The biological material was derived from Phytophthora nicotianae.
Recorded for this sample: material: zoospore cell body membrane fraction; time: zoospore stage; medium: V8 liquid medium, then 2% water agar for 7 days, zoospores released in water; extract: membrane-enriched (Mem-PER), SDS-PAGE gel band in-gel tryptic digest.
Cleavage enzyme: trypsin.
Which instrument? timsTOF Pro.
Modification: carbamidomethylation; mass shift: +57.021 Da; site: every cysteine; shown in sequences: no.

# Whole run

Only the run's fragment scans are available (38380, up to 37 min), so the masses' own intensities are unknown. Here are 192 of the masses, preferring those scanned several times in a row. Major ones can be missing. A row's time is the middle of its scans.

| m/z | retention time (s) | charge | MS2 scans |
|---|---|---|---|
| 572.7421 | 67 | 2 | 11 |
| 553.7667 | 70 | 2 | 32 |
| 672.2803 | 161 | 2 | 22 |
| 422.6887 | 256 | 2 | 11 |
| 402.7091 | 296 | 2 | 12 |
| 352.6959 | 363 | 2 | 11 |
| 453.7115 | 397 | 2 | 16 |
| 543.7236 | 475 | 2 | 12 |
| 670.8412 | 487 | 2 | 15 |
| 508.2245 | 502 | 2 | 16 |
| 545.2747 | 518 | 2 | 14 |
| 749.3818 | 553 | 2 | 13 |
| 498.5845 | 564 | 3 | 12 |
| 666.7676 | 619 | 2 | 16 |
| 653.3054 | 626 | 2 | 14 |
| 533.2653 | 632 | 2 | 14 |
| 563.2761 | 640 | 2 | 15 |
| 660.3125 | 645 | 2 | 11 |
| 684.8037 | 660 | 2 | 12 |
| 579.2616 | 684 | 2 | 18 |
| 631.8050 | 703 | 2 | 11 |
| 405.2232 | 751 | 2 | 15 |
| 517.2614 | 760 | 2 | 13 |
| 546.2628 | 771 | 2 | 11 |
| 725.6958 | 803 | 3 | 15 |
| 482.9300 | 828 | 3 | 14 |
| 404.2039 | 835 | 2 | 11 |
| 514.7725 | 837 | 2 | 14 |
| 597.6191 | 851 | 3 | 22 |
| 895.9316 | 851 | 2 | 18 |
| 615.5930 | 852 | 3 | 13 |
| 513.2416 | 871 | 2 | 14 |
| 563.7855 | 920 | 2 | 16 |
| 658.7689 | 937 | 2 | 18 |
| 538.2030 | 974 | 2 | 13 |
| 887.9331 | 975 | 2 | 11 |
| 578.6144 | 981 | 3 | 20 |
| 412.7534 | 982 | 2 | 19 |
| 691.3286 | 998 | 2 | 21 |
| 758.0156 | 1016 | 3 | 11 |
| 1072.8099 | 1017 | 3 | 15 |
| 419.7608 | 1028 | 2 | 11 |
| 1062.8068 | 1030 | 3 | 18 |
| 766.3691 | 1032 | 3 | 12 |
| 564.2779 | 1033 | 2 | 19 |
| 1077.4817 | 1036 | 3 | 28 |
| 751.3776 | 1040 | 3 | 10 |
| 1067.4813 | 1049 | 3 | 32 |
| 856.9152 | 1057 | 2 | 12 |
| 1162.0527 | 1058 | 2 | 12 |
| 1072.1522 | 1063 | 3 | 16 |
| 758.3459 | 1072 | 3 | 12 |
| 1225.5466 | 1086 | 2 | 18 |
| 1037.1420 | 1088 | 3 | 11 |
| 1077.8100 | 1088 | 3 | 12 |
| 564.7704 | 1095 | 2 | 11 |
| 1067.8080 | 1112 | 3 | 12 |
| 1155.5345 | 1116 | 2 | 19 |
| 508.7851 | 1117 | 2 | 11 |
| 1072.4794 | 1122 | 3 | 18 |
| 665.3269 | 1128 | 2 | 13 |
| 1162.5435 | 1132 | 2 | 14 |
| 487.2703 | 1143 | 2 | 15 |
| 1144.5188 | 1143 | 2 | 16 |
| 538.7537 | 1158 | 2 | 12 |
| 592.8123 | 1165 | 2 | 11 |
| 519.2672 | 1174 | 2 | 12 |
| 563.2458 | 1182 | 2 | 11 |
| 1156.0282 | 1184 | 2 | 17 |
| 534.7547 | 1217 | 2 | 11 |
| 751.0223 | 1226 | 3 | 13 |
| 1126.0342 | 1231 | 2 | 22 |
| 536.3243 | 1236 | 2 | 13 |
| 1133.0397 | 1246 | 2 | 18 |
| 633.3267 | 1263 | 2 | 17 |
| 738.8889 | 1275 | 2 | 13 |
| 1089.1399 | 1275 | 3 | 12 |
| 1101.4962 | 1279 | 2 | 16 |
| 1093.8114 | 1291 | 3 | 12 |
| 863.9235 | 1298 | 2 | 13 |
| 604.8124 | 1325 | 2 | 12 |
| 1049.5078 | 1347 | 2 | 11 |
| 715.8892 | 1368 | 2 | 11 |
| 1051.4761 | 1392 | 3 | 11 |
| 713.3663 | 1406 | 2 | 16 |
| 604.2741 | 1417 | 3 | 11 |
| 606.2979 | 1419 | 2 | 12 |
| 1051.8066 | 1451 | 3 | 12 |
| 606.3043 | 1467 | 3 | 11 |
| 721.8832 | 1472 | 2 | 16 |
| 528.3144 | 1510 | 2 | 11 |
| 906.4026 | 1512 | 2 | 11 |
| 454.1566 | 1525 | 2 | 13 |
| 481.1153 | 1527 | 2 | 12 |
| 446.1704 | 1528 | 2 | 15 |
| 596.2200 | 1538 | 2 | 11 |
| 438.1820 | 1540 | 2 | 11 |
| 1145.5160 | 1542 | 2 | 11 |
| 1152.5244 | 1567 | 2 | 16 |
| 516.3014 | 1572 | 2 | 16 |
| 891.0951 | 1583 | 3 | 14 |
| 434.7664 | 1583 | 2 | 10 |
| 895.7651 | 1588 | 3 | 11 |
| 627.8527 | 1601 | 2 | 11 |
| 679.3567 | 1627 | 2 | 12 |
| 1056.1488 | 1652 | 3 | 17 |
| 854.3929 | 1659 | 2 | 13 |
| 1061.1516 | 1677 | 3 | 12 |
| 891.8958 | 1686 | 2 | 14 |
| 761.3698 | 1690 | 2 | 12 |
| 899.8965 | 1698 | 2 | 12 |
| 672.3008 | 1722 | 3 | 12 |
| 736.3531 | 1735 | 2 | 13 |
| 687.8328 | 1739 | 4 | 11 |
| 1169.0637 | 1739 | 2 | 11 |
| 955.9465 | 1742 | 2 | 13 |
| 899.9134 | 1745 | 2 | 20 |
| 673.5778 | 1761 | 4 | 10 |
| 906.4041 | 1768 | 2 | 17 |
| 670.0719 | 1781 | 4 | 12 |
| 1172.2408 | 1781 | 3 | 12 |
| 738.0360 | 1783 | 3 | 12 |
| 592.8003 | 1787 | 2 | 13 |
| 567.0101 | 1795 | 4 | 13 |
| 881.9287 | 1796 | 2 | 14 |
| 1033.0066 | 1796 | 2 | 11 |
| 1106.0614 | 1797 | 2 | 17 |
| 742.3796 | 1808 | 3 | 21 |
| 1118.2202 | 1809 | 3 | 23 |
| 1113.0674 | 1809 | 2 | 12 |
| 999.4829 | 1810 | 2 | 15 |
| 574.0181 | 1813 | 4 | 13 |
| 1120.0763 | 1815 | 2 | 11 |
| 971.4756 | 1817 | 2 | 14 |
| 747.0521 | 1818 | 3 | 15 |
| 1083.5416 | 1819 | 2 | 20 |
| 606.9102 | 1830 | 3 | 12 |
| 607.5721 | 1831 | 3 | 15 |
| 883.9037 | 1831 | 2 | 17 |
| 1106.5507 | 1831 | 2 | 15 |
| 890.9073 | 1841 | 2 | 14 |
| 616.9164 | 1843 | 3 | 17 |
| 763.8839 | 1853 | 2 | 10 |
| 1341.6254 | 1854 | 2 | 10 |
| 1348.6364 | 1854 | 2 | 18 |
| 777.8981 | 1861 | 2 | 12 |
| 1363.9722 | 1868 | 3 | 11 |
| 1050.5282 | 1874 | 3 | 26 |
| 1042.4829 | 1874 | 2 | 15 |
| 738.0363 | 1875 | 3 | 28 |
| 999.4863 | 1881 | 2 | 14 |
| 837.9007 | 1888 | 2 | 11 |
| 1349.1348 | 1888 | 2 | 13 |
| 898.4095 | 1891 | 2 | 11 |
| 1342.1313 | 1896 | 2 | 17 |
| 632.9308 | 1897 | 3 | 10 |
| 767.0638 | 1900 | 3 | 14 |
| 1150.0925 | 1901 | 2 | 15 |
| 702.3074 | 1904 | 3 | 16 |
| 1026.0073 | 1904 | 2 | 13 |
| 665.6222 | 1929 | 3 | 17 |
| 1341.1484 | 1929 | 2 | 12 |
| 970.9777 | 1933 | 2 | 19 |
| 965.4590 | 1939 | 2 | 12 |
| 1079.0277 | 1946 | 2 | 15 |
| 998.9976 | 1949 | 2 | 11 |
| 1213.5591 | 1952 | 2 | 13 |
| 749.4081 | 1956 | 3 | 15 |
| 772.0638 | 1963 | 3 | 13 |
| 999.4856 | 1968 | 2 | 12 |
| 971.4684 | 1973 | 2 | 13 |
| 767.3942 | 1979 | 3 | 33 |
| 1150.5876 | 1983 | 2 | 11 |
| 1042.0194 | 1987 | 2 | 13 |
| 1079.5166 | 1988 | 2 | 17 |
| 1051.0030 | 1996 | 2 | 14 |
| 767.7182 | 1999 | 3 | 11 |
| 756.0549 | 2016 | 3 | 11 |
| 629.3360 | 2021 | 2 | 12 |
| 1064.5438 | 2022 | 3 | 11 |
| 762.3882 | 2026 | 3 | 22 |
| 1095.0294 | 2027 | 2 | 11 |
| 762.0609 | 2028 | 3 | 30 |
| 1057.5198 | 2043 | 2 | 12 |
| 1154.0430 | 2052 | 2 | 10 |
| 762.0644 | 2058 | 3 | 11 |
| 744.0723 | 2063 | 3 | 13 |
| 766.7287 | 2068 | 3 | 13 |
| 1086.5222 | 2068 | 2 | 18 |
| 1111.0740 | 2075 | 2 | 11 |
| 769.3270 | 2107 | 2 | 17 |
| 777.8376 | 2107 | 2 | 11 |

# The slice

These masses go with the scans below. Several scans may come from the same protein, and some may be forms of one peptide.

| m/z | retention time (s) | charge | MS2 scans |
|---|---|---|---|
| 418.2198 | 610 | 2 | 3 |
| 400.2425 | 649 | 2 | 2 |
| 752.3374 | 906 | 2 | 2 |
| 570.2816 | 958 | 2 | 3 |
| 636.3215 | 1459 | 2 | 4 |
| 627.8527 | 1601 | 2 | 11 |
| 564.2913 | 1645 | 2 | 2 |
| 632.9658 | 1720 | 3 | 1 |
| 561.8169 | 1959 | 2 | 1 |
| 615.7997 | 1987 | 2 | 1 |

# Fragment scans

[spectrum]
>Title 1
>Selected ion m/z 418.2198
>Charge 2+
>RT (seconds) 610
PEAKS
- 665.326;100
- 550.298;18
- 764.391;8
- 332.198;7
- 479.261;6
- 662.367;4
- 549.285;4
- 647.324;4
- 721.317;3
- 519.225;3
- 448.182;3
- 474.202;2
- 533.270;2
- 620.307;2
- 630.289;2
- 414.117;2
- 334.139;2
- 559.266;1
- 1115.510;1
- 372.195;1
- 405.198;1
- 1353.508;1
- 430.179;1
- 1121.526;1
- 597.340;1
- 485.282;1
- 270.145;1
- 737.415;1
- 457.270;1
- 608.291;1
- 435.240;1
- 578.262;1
Best hit: AVDAFNAK
Match probability: 0.99
Ion assignments: 334.139 internal DAF, 448.182 internal DAFN, 479.261 y4, 533.270 y5-NH3, 550.298 y5, 665.326 y6, 764.391 y7

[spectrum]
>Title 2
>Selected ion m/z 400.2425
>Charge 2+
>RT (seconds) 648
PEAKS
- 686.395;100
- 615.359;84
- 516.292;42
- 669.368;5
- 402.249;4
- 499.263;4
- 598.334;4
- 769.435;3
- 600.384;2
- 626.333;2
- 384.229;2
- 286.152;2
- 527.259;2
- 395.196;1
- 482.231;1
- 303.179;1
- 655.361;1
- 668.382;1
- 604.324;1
Best hit: IAVNVQR
Match probability: 0.98
Ion assignments: 286.152 y2-NH3, 303.179 y2, 384.229 internal AVNV, 402.249 y3, 499.263 y4-NH3, 516.292 y4, 598.334 y5-NH3, 615.359 y5, 669.368 y6-NH3, 686.395 y6

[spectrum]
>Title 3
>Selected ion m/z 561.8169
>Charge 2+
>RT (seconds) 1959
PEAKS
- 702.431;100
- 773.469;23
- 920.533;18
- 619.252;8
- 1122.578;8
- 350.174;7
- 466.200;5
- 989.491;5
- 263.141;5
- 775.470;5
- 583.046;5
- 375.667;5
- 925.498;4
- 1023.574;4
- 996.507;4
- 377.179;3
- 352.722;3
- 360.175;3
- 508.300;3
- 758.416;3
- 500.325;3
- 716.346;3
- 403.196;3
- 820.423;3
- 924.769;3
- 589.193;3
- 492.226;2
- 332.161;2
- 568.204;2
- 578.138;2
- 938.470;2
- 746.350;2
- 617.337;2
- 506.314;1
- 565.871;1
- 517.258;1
Best hit: TTFAPVAFIR
Match probability: 0.90
Ion assignments: 332.161 b3-H2O, 350.174 b3, 403.196 b4-H2O, 506.314 y4, 617.337 b6, 702.431 y6, 773.469 y7, 920.533 y8

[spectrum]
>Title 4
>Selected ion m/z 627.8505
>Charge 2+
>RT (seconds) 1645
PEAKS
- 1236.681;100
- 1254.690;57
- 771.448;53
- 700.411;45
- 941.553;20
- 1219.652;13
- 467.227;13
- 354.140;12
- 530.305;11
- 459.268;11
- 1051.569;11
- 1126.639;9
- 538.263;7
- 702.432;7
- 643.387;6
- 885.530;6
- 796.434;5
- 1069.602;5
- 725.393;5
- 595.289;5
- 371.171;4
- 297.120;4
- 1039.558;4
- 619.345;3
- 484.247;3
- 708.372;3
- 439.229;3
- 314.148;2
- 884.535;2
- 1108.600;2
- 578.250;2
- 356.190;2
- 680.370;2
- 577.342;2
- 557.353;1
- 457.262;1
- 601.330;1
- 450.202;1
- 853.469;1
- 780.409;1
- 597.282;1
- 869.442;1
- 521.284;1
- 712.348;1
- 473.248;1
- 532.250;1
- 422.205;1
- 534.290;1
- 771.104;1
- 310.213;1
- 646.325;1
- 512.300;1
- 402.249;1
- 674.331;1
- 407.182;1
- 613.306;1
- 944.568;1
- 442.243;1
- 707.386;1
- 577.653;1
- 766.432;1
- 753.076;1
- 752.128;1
Best hit: QGQGLAGLAGLGGR
Match probability: 0.99
Ion assignments: 297.120 b3-NH3, 314.148 b3, 354.140 b4-NH3, 371.171 b4, 402.249 y4, 442.243 y5-NH3, 459.268 y5, 467.227 b5-NH3, 484.247 b5, 530.305 y6, 538.263 b6-NH3, 595.289 b7-NH3, 619.345 p-NH3 2+, 643.387 y7, 700.411 y8, 707.386 b8-H2O, 708.372 b8-NH3, 725.393 b8, 771.448 y9, 796.434 b9, 853.469 b10, 884.535 y10, 941.553 y11, 1069.602 y12, 1126.639 y13, 1254.690 p

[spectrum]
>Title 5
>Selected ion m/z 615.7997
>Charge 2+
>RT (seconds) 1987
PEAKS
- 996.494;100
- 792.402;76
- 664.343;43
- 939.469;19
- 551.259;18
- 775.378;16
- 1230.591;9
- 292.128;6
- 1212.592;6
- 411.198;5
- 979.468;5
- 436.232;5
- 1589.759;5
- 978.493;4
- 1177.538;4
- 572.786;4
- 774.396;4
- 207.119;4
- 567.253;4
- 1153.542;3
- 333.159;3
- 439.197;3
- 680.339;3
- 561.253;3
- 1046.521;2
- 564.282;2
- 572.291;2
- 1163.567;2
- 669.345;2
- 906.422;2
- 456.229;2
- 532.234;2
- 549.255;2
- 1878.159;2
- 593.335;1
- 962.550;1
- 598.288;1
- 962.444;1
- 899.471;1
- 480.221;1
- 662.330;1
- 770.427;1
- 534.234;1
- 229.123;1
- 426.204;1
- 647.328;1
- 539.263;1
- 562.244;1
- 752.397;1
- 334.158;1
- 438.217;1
Best hit: SFGFQLDNFR
Match probability: 0.99
Ion assignments: 292.128 b3, 333.159 internal GFQ, 436.232 y3, 439.197 b4, 534.234 y4-NH3, 539.263 a5, 551.259 y4, 567.253 b5, 572.291 y9 2+, 662.330 b6-H2O, 664.343 y5, 680.339 b6, 774.396 y6-H2O, 775.378 y6-NH3, 792.402 y6, 939.469 y7, 978.493 y8-H2O, 979.468 y8-NH3, 996.494 y8, 1230.591 p

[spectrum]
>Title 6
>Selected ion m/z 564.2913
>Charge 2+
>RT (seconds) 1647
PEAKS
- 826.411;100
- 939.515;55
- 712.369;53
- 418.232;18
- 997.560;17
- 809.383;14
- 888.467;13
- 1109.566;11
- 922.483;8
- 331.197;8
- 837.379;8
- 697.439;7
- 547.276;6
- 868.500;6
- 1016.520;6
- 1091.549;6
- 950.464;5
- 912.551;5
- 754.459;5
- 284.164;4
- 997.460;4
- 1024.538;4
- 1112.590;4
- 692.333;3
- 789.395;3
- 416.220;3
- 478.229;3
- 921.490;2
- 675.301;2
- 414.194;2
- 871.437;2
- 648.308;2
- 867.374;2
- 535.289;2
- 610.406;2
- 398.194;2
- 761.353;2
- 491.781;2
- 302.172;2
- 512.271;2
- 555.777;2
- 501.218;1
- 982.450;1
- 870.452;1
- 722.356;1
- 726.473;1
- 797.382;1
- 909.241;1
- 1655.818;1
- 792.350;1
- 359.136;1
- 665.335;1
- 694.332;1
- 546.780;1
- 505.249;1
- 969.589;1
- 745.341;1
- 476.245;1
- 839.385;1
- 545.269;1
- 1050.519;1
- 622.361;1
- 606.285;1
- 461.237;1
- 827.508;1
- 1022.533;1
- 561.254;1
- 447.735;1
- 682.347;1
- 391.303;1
Best hit: STINFFSPSK
Match probability: 0.90
Ion assignments: 284.164 b3-H2O, 302.172 b3, 331.197 y3, 416.220 b4, 418.232 y4, 512.271 y9-NH3 2+, 545.269 b5-H2O, 555.777 p-NH3 2+, 692.333 b6-H2O, 712.369 y6, 797.382 b7, 809.383 y7-NH3, 826.411 y7, 921.490 y8-H2O, 922.483 y8-NH3, 1022.533 y9-H2O

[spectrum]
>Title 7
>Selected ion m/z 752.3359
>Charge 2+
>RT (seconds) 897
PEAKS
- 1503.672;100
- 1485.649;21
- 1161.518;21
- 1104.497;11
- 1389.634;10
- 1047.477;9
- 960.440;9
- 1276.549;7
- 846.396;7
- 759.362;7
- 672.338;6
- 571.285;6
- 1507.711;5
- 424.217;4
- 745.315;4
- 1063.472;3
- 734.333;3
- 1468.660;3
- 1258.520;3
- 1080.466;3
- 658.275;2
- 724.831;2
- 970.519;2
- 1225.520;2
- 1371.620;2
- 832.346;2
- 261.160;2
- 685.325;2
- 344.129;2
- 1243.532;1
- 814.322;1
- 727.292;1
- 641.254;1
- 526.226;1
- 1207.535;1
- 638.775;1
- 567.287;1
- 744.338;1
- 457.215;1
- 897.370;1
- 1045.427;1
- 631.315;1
Best hit: GGLN[Deamidated]GGSNSSTFYNK
Match probability: 0.99
Ion assignments: 261.160 y2, 424.217 y3, 526.226 b7-H2O, 571.285 y4, 638.775 y12 2+, 641.254 b8-NH3, 658.275 b8, 672.338 y5, 727.292 b9-H2O, 745.315 b9, 759.362 y6, 814.322 b10-H2O, 832.346 b10, 846.396 y7, 960.440 y8, 1047.477 y9, 1080.466 b12, 1104.497 y10, 1161.518 y11, 1225.520 b13-H2O, 1243.532 b13, 1258.520 y12-H2O, 1276.549 y12, 1371.620 y13-H2O, 1389.634 y13, 1503.672 p

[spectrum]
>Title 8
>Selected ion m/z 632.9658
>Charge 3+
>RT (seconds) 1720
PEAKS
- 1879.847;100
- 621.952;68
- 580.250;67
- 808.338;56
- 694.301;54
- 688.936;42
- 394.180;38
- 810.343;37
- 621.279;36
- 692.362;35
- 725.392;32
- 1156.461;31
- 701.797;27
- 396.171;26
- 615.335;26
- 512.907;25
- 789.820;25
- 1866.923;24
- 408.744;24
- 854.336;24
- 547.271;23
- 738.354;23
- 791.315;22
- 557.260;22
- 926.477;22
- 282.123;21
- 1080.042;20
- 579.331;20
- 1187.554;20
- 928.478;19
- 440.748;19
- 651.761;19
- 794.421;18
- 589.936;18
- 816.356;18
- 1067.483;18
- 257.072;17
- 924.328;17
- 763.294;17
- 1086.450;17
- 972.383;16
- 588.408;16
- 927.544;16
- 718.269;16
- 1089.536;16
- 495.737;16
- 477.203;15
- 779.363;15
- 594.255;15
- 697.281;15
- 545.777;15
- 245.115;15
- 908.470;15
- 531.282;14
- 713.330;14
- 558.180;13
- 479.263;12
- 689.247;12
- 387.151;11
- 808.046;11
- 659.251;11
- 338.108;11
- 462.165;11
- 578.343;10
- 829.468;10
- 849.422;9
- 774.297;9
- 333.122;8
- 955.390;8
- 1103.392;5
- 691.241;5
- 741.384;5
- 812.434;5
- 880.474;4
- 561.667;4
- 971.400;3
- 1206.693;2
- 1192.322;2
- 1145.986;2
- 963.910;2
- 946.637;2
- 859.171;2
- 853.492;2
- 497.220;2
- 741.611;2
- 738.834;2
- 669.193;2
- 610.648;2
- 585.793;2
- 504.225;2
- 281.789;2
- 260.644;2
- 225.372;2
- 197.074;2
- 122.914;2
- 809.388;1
Best hit: LHDLVFSNYNNWCSK
Match probability: 0.95
Ion assignments: 282.123 y4-NH3 2+, 394.180 y3, 477.203 y7-H2O 2+, 479.263 b4, 580.250 y4, 651.761 y10-NH3 2+, 694.301 y5, 725.392 b6, 791.315 y6-NH3, 794.421 b7-H2O, 808.338 y6, 812.434 b7, 908.470 b8-H2O, 926.477 b8, 971.400 y7, 1089.536 b9

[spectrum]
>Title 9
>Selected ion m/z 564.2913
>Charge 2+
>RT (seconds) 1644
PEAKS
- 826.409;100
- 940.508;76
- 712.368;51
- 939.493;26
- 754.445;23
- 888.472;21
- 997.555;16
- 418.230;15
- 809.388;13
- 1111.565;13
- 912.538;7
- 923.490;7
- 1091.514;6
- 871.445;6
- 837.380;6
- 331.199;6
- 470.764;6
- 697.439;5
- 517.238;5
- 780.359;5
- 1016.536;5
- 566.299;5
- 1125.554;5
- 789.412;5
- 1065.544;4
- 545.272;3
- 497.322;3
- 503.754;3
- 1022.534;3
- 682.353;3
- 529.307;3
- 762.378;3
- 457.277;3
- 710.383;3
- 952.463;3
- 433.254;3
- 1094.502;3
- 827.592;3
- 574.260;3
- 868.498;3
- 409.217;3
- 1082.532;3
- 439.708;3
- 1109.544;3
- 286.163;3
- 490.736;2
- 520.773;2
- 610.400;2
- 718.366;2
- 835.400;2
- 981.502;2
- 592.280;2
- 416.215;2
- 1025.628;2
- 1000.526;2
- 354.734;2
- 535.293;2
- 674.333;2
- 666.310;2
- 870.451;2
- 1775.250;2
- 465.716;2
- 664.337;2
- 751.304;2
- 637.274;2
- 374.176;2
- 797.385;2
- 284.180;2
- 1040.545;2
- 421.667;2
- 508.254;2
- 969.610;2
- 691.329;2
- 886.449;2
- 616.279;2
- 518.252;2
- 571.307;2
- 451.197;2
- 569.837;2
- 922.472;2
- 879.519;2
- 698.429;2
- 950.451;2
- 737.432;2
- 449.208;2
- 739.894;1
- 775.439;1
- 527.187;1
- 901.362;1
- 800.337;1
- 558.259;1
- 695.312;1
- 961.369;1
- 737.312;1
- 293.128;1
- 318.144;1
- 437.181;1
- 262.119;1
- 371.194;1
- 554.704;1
Same precursor as scan 6 and at about the same time. Recurring here: that scan's b4, b7, y3, y4, y6 and y7.
Best hit: STINFFSPSK
Match probability: 0.99
Ion assignments: 331.199 y3, 416.215 b4, 418.230 y4, 520.773 y9 2+, 545.272 b5-H2O, 712.368 y6, 780.359 b7-NH3, 797.385 b7, 809.388 y7-NH3, 826.409 y7, 922.472 y8-NH3, 939.493 y8, 1022.534 y9-H2O, 1040.545 y9

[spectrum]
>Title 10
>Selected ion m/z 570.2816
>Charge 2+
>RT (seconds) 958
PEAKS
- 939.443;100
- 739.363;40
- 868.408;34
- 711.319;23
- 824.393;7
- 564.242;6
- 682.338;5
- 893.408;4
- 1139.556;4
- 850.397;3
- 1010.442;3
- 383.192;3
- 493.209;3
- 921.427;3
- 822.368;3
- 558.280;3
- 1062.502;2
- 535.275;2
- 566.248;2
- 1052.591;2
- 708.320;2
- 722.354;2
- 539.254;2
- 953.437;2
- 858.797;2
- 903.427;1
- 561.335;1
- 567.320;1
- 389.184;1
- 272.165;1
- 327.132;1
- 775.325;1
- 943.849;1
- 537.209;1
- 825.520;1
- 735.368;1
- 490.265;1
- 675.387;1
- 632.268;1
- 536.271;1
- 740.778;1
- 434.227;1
Best hit: SIAEGFTESAK
Match probability: 0.99
Ion assignments: 272.165 b3, 383.192 b4-H2O, 434.227 y4, 535.275 y5, 682.338 y6, 739.363 y7, 850.397 y8-H2O, 868.408 y8, 921.427 y9-H2O, 939.443 y9, 1139.556 p

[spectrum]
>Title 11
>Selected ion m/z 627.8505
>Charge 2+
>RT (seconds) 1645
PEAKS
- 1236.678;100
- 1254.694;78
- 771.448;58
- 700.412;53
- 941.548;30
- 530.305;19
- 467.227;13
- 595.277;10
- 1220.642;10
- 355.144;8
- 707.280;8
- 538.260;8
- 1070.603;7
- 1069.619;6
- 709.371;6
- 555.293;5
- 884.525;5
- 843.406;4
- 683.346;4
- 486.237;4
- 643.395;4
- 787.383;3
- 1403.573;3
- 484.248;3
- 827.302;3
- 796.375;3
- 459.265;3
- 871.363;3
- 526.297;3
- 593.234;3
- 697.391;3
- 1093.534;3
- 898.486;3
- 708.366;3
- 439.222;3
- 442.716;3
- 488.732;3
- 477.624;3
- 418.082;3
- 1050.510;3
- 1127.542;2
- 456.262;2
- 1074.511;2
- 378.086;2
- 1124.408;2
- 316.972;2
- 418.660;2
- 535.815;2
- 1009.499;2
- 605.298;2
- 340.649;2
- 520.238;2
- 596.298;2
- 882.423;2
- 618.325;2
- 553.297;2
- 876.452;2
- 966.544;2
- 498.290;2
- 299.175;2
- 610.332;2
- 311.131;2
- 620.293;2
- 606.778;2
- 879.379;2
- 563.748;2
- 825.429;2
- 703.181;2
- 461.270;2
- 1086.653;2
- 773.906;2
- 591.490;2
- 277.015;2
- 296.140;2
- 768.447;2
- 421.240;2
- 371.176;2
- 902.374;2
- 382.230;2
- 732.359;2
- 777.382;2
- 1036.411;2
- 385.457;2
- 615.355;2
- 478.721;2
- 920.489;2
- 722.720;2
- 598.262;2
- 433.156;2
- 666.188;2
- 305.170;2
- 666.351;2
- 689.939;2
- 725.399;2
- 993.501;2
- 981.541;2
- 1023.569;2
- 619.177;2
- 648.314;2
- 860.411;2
Same precursor as scan 4 and at about the same time. The peaks in common include that scan's y5, y6, y7, y8, y9, y10, y11 and y12.
Best hit: QGQGLAGLAGLGGR
Match probability: 0.99
Ion assignments: 296.140 b3-H2O, 299.175 internal QGL, 459.265 y5, 467.227 b5-NH3, 484.248 b5, 530.305 y6, 538.260 b6-NH3, 555.293 b6, 595.277 b7-NH3, 643.395 y7, 700.412 y8, 708.366 b8-NH3, 725.399 b8, 771.448 y9, 884.525 y10, 941.548 y11, 966.544 b11, 1023.569 b12, 1069.619 y12, 1254.694 p

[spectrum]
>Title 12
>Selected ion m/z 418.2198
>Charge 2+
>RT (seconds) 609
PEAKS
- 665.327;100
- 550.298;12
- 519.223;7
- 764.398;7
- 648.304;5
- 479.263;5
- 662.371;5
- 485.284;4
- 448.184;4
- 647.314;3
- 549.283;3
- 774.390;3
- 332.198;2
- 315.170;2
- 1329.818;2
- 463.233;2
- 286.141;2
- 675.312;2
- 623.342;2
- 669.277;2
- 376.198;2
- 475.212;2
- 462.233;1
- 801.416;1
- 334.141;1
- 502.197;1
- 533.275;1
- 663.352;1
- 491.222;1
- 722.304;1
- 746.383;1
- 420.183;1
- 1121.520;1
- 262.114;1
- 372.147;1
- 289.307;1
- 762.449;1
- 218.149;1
Same precursor as scan 1 and at about the same time. Recurring here: that scan's y4, y5, y6 and y7.
Best hit: AVDAFNAK
Match probability: 0.99
Ion assignments: 218.149 y2, 286.141 b3, 315.170 y3-NH3, 332.198 y3, 334.141 internal DAF, 448.184 internal DAFN, 462.233 y4-NH3, 479.263 y4, 533.275 y5-NH3, 550.298 y5, 647.314 y6-H2O, 648.304 y6-NH3, 665.327 y6, 746.383 y7-H2O, 764.398 y7

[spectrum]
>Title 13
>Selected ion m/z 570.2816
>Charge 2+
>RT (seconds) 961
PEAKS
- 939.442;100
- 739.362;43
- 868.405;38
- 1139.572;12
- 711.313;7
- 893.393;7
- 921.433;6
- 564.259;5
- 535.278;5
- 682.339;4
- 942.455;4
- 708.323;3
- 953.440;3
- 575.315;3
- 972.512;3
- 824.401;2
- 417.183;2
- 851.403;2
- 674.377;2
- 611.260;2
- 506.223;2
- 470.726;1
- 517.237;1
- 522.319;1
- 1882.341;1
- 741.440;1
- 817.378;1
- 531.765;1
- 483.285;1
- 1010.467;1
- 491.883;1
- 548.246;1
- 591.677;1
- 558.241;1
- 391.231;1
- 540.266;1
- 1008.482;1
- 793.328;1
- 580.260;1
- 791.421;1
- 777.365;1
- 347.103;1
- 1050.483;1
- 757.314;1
Same precursor as scan 10 and at about the same time. Shared peaks include scan 10's y5, y6, y7, y8 and y9.
Best hit: SIAEGFTESAK
Match probability: 0.99
Ion assignments: 535.278 y5, 682.339 y6, 739.362 y7, 817.378 b8-H2O, 868.405 y8, 921.433 y9-H2O, 939.442 y9
Further peaks fit a co-eluting peptide: EGEIFACDAK, 2+, precursor 570.26. Ions: 711.313 y6, 824.401 y7, 953.440 y8, 1010.467 y9

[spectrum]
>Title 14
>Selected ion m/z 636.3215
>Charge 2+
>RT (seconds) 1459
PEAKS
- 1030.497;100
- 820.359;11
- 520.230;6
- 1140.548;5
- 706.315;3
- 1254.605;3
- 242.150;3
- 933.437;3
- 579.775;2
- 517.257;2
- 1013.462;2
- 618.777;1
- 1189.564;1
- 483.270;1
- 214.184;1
Best hit: IQPLNWSEER
Match probability: 0.99
Ion assignments: 242.150 b2, 520.230 y4, 579.775 y9 2+, 706.315 y5, 820.359 y6, 933.437 y7, 1013.462 y8-NH3, 1030.497 y8, 1140.548 y9-H2O

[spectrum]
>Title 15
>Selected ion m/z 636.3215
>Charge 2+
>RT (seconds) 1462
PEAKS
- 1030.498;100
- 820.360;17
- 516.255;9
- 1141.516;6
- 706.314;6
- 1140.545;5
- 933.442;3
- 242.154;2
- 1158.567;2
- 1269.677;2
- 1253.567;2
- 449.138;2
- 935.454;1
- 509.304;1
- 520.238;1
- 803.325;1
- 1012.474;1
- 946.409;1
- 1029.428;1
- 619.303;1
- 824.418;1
Same precursor as scan 14 and at about the same time. Recurring here: scan 14's b2, y4, y5, y6, y7 and y8.
Best hit: IQPLNWSEER
Match probability: 0.99
Ion assignments: 242.154 b2, 520.238 y4, 706.314 y5, 803.325 y6-NH3, 820.360 y6, 933.442 y7, 1012.474 y8-H2O, 1030.498 y8, 1140.545 y9-H2O, 1141.516 y9-NH3, 1158.567 y9

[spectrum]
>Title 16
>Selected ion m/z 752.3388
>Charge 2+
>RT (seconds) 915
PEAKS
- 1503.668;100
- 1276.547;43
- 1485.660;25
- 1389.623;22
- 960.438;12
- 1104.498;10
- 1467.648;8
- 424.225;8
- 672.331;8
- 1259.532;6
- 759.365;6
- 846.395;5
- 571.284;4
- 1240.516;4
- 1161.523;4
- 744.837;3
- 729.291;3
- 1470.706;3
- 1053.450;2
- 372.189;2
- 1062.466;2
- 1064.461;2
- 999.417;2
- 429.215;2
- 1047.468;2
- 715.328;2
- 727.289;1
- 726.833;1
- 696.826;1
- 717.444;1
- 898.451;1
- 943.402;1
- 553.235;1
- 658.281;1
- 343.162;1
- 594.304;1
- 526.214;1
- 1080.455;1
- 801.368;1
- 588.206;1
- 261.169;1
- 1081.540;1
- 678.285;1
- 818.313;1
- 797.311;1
The same precursor as scan 7 and at about the same time. Recurring here: that scan's y6, y7, y8, y9, y10, y11, y12 and y13.
Best hit: GGLN[Deamidated]GGSNSSTFYNK
Match probability: 0.99
Ion assignments: 343.162 b4, 424.225 y3, 571.284 y4, 658.281 b8, 672.331 y5, 727.289 b9-H2O, 759.365 y6, 846.395 y7, 943.402 y8-NH3, 960.438 y8, 1047.468 y9, 1080.455 b12, 1104.498 y10, 1161.523 y11, 1259.532 y12-NH3, 1276.547 y12, 1389.623 y13, 1503.668 p

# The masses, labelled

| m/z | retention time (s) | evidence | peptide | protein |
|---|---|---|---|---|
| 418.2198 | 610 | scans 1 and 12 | AVDAFNAK | 1,3-beta-glucan synthase (W2MQK8) |
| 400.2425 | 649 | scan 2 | IAVNVQR | 1,3-beta-glucan synthase (W2MQK8) |
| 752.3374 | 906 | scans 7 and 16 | GGLN[Deamidated]GGSNSSTFYNK | 1,3-beta-glucan synthase (W2MQK8) |
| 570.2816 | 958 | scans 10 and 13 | SIAEGFTESAK | 1,3-beta-glucan synthase (W2MQK8) |
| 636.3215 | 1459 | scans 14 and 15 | IQPLNWSEER | 1,3-beta-glucan synthase (W2MQK8) |
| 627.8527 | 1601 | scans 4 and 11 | QGQGLAGLAGLGGR | 1,3-beta-glucan synthase (W2MQK8) |
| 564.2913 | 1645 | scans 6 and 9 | STINFFSPSK | 1,3-beta-glucan synthase (W2MQK8) |
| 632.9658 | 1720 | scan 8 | LHDLVFSNYNNWCSK | 1,3-beta-glucan synthase (W2MQK8) |
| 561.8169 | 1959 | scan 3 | TTFAPVAFIR | 1,3-beta-glucan synthase (W2MQK8) |
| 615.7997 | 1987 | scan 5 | SFGFQLDNFR | 1,3-beta-glucan synthase (W2MQK8) |

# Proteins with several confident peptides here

- Scans 1, 2, 3, 4, 5, 6, 7, 8, 9, 10, 11, 12, 13, 14, 15 and 16: 10 peptides of 1,3-beta-glucan synthase (L914_15783, W2MQK8). These scans cover residues 701-710, 724-740, 764-778, 781-790, 920-948, 951-961, 1107-1116 and 1241-1248 of its 2647 residues.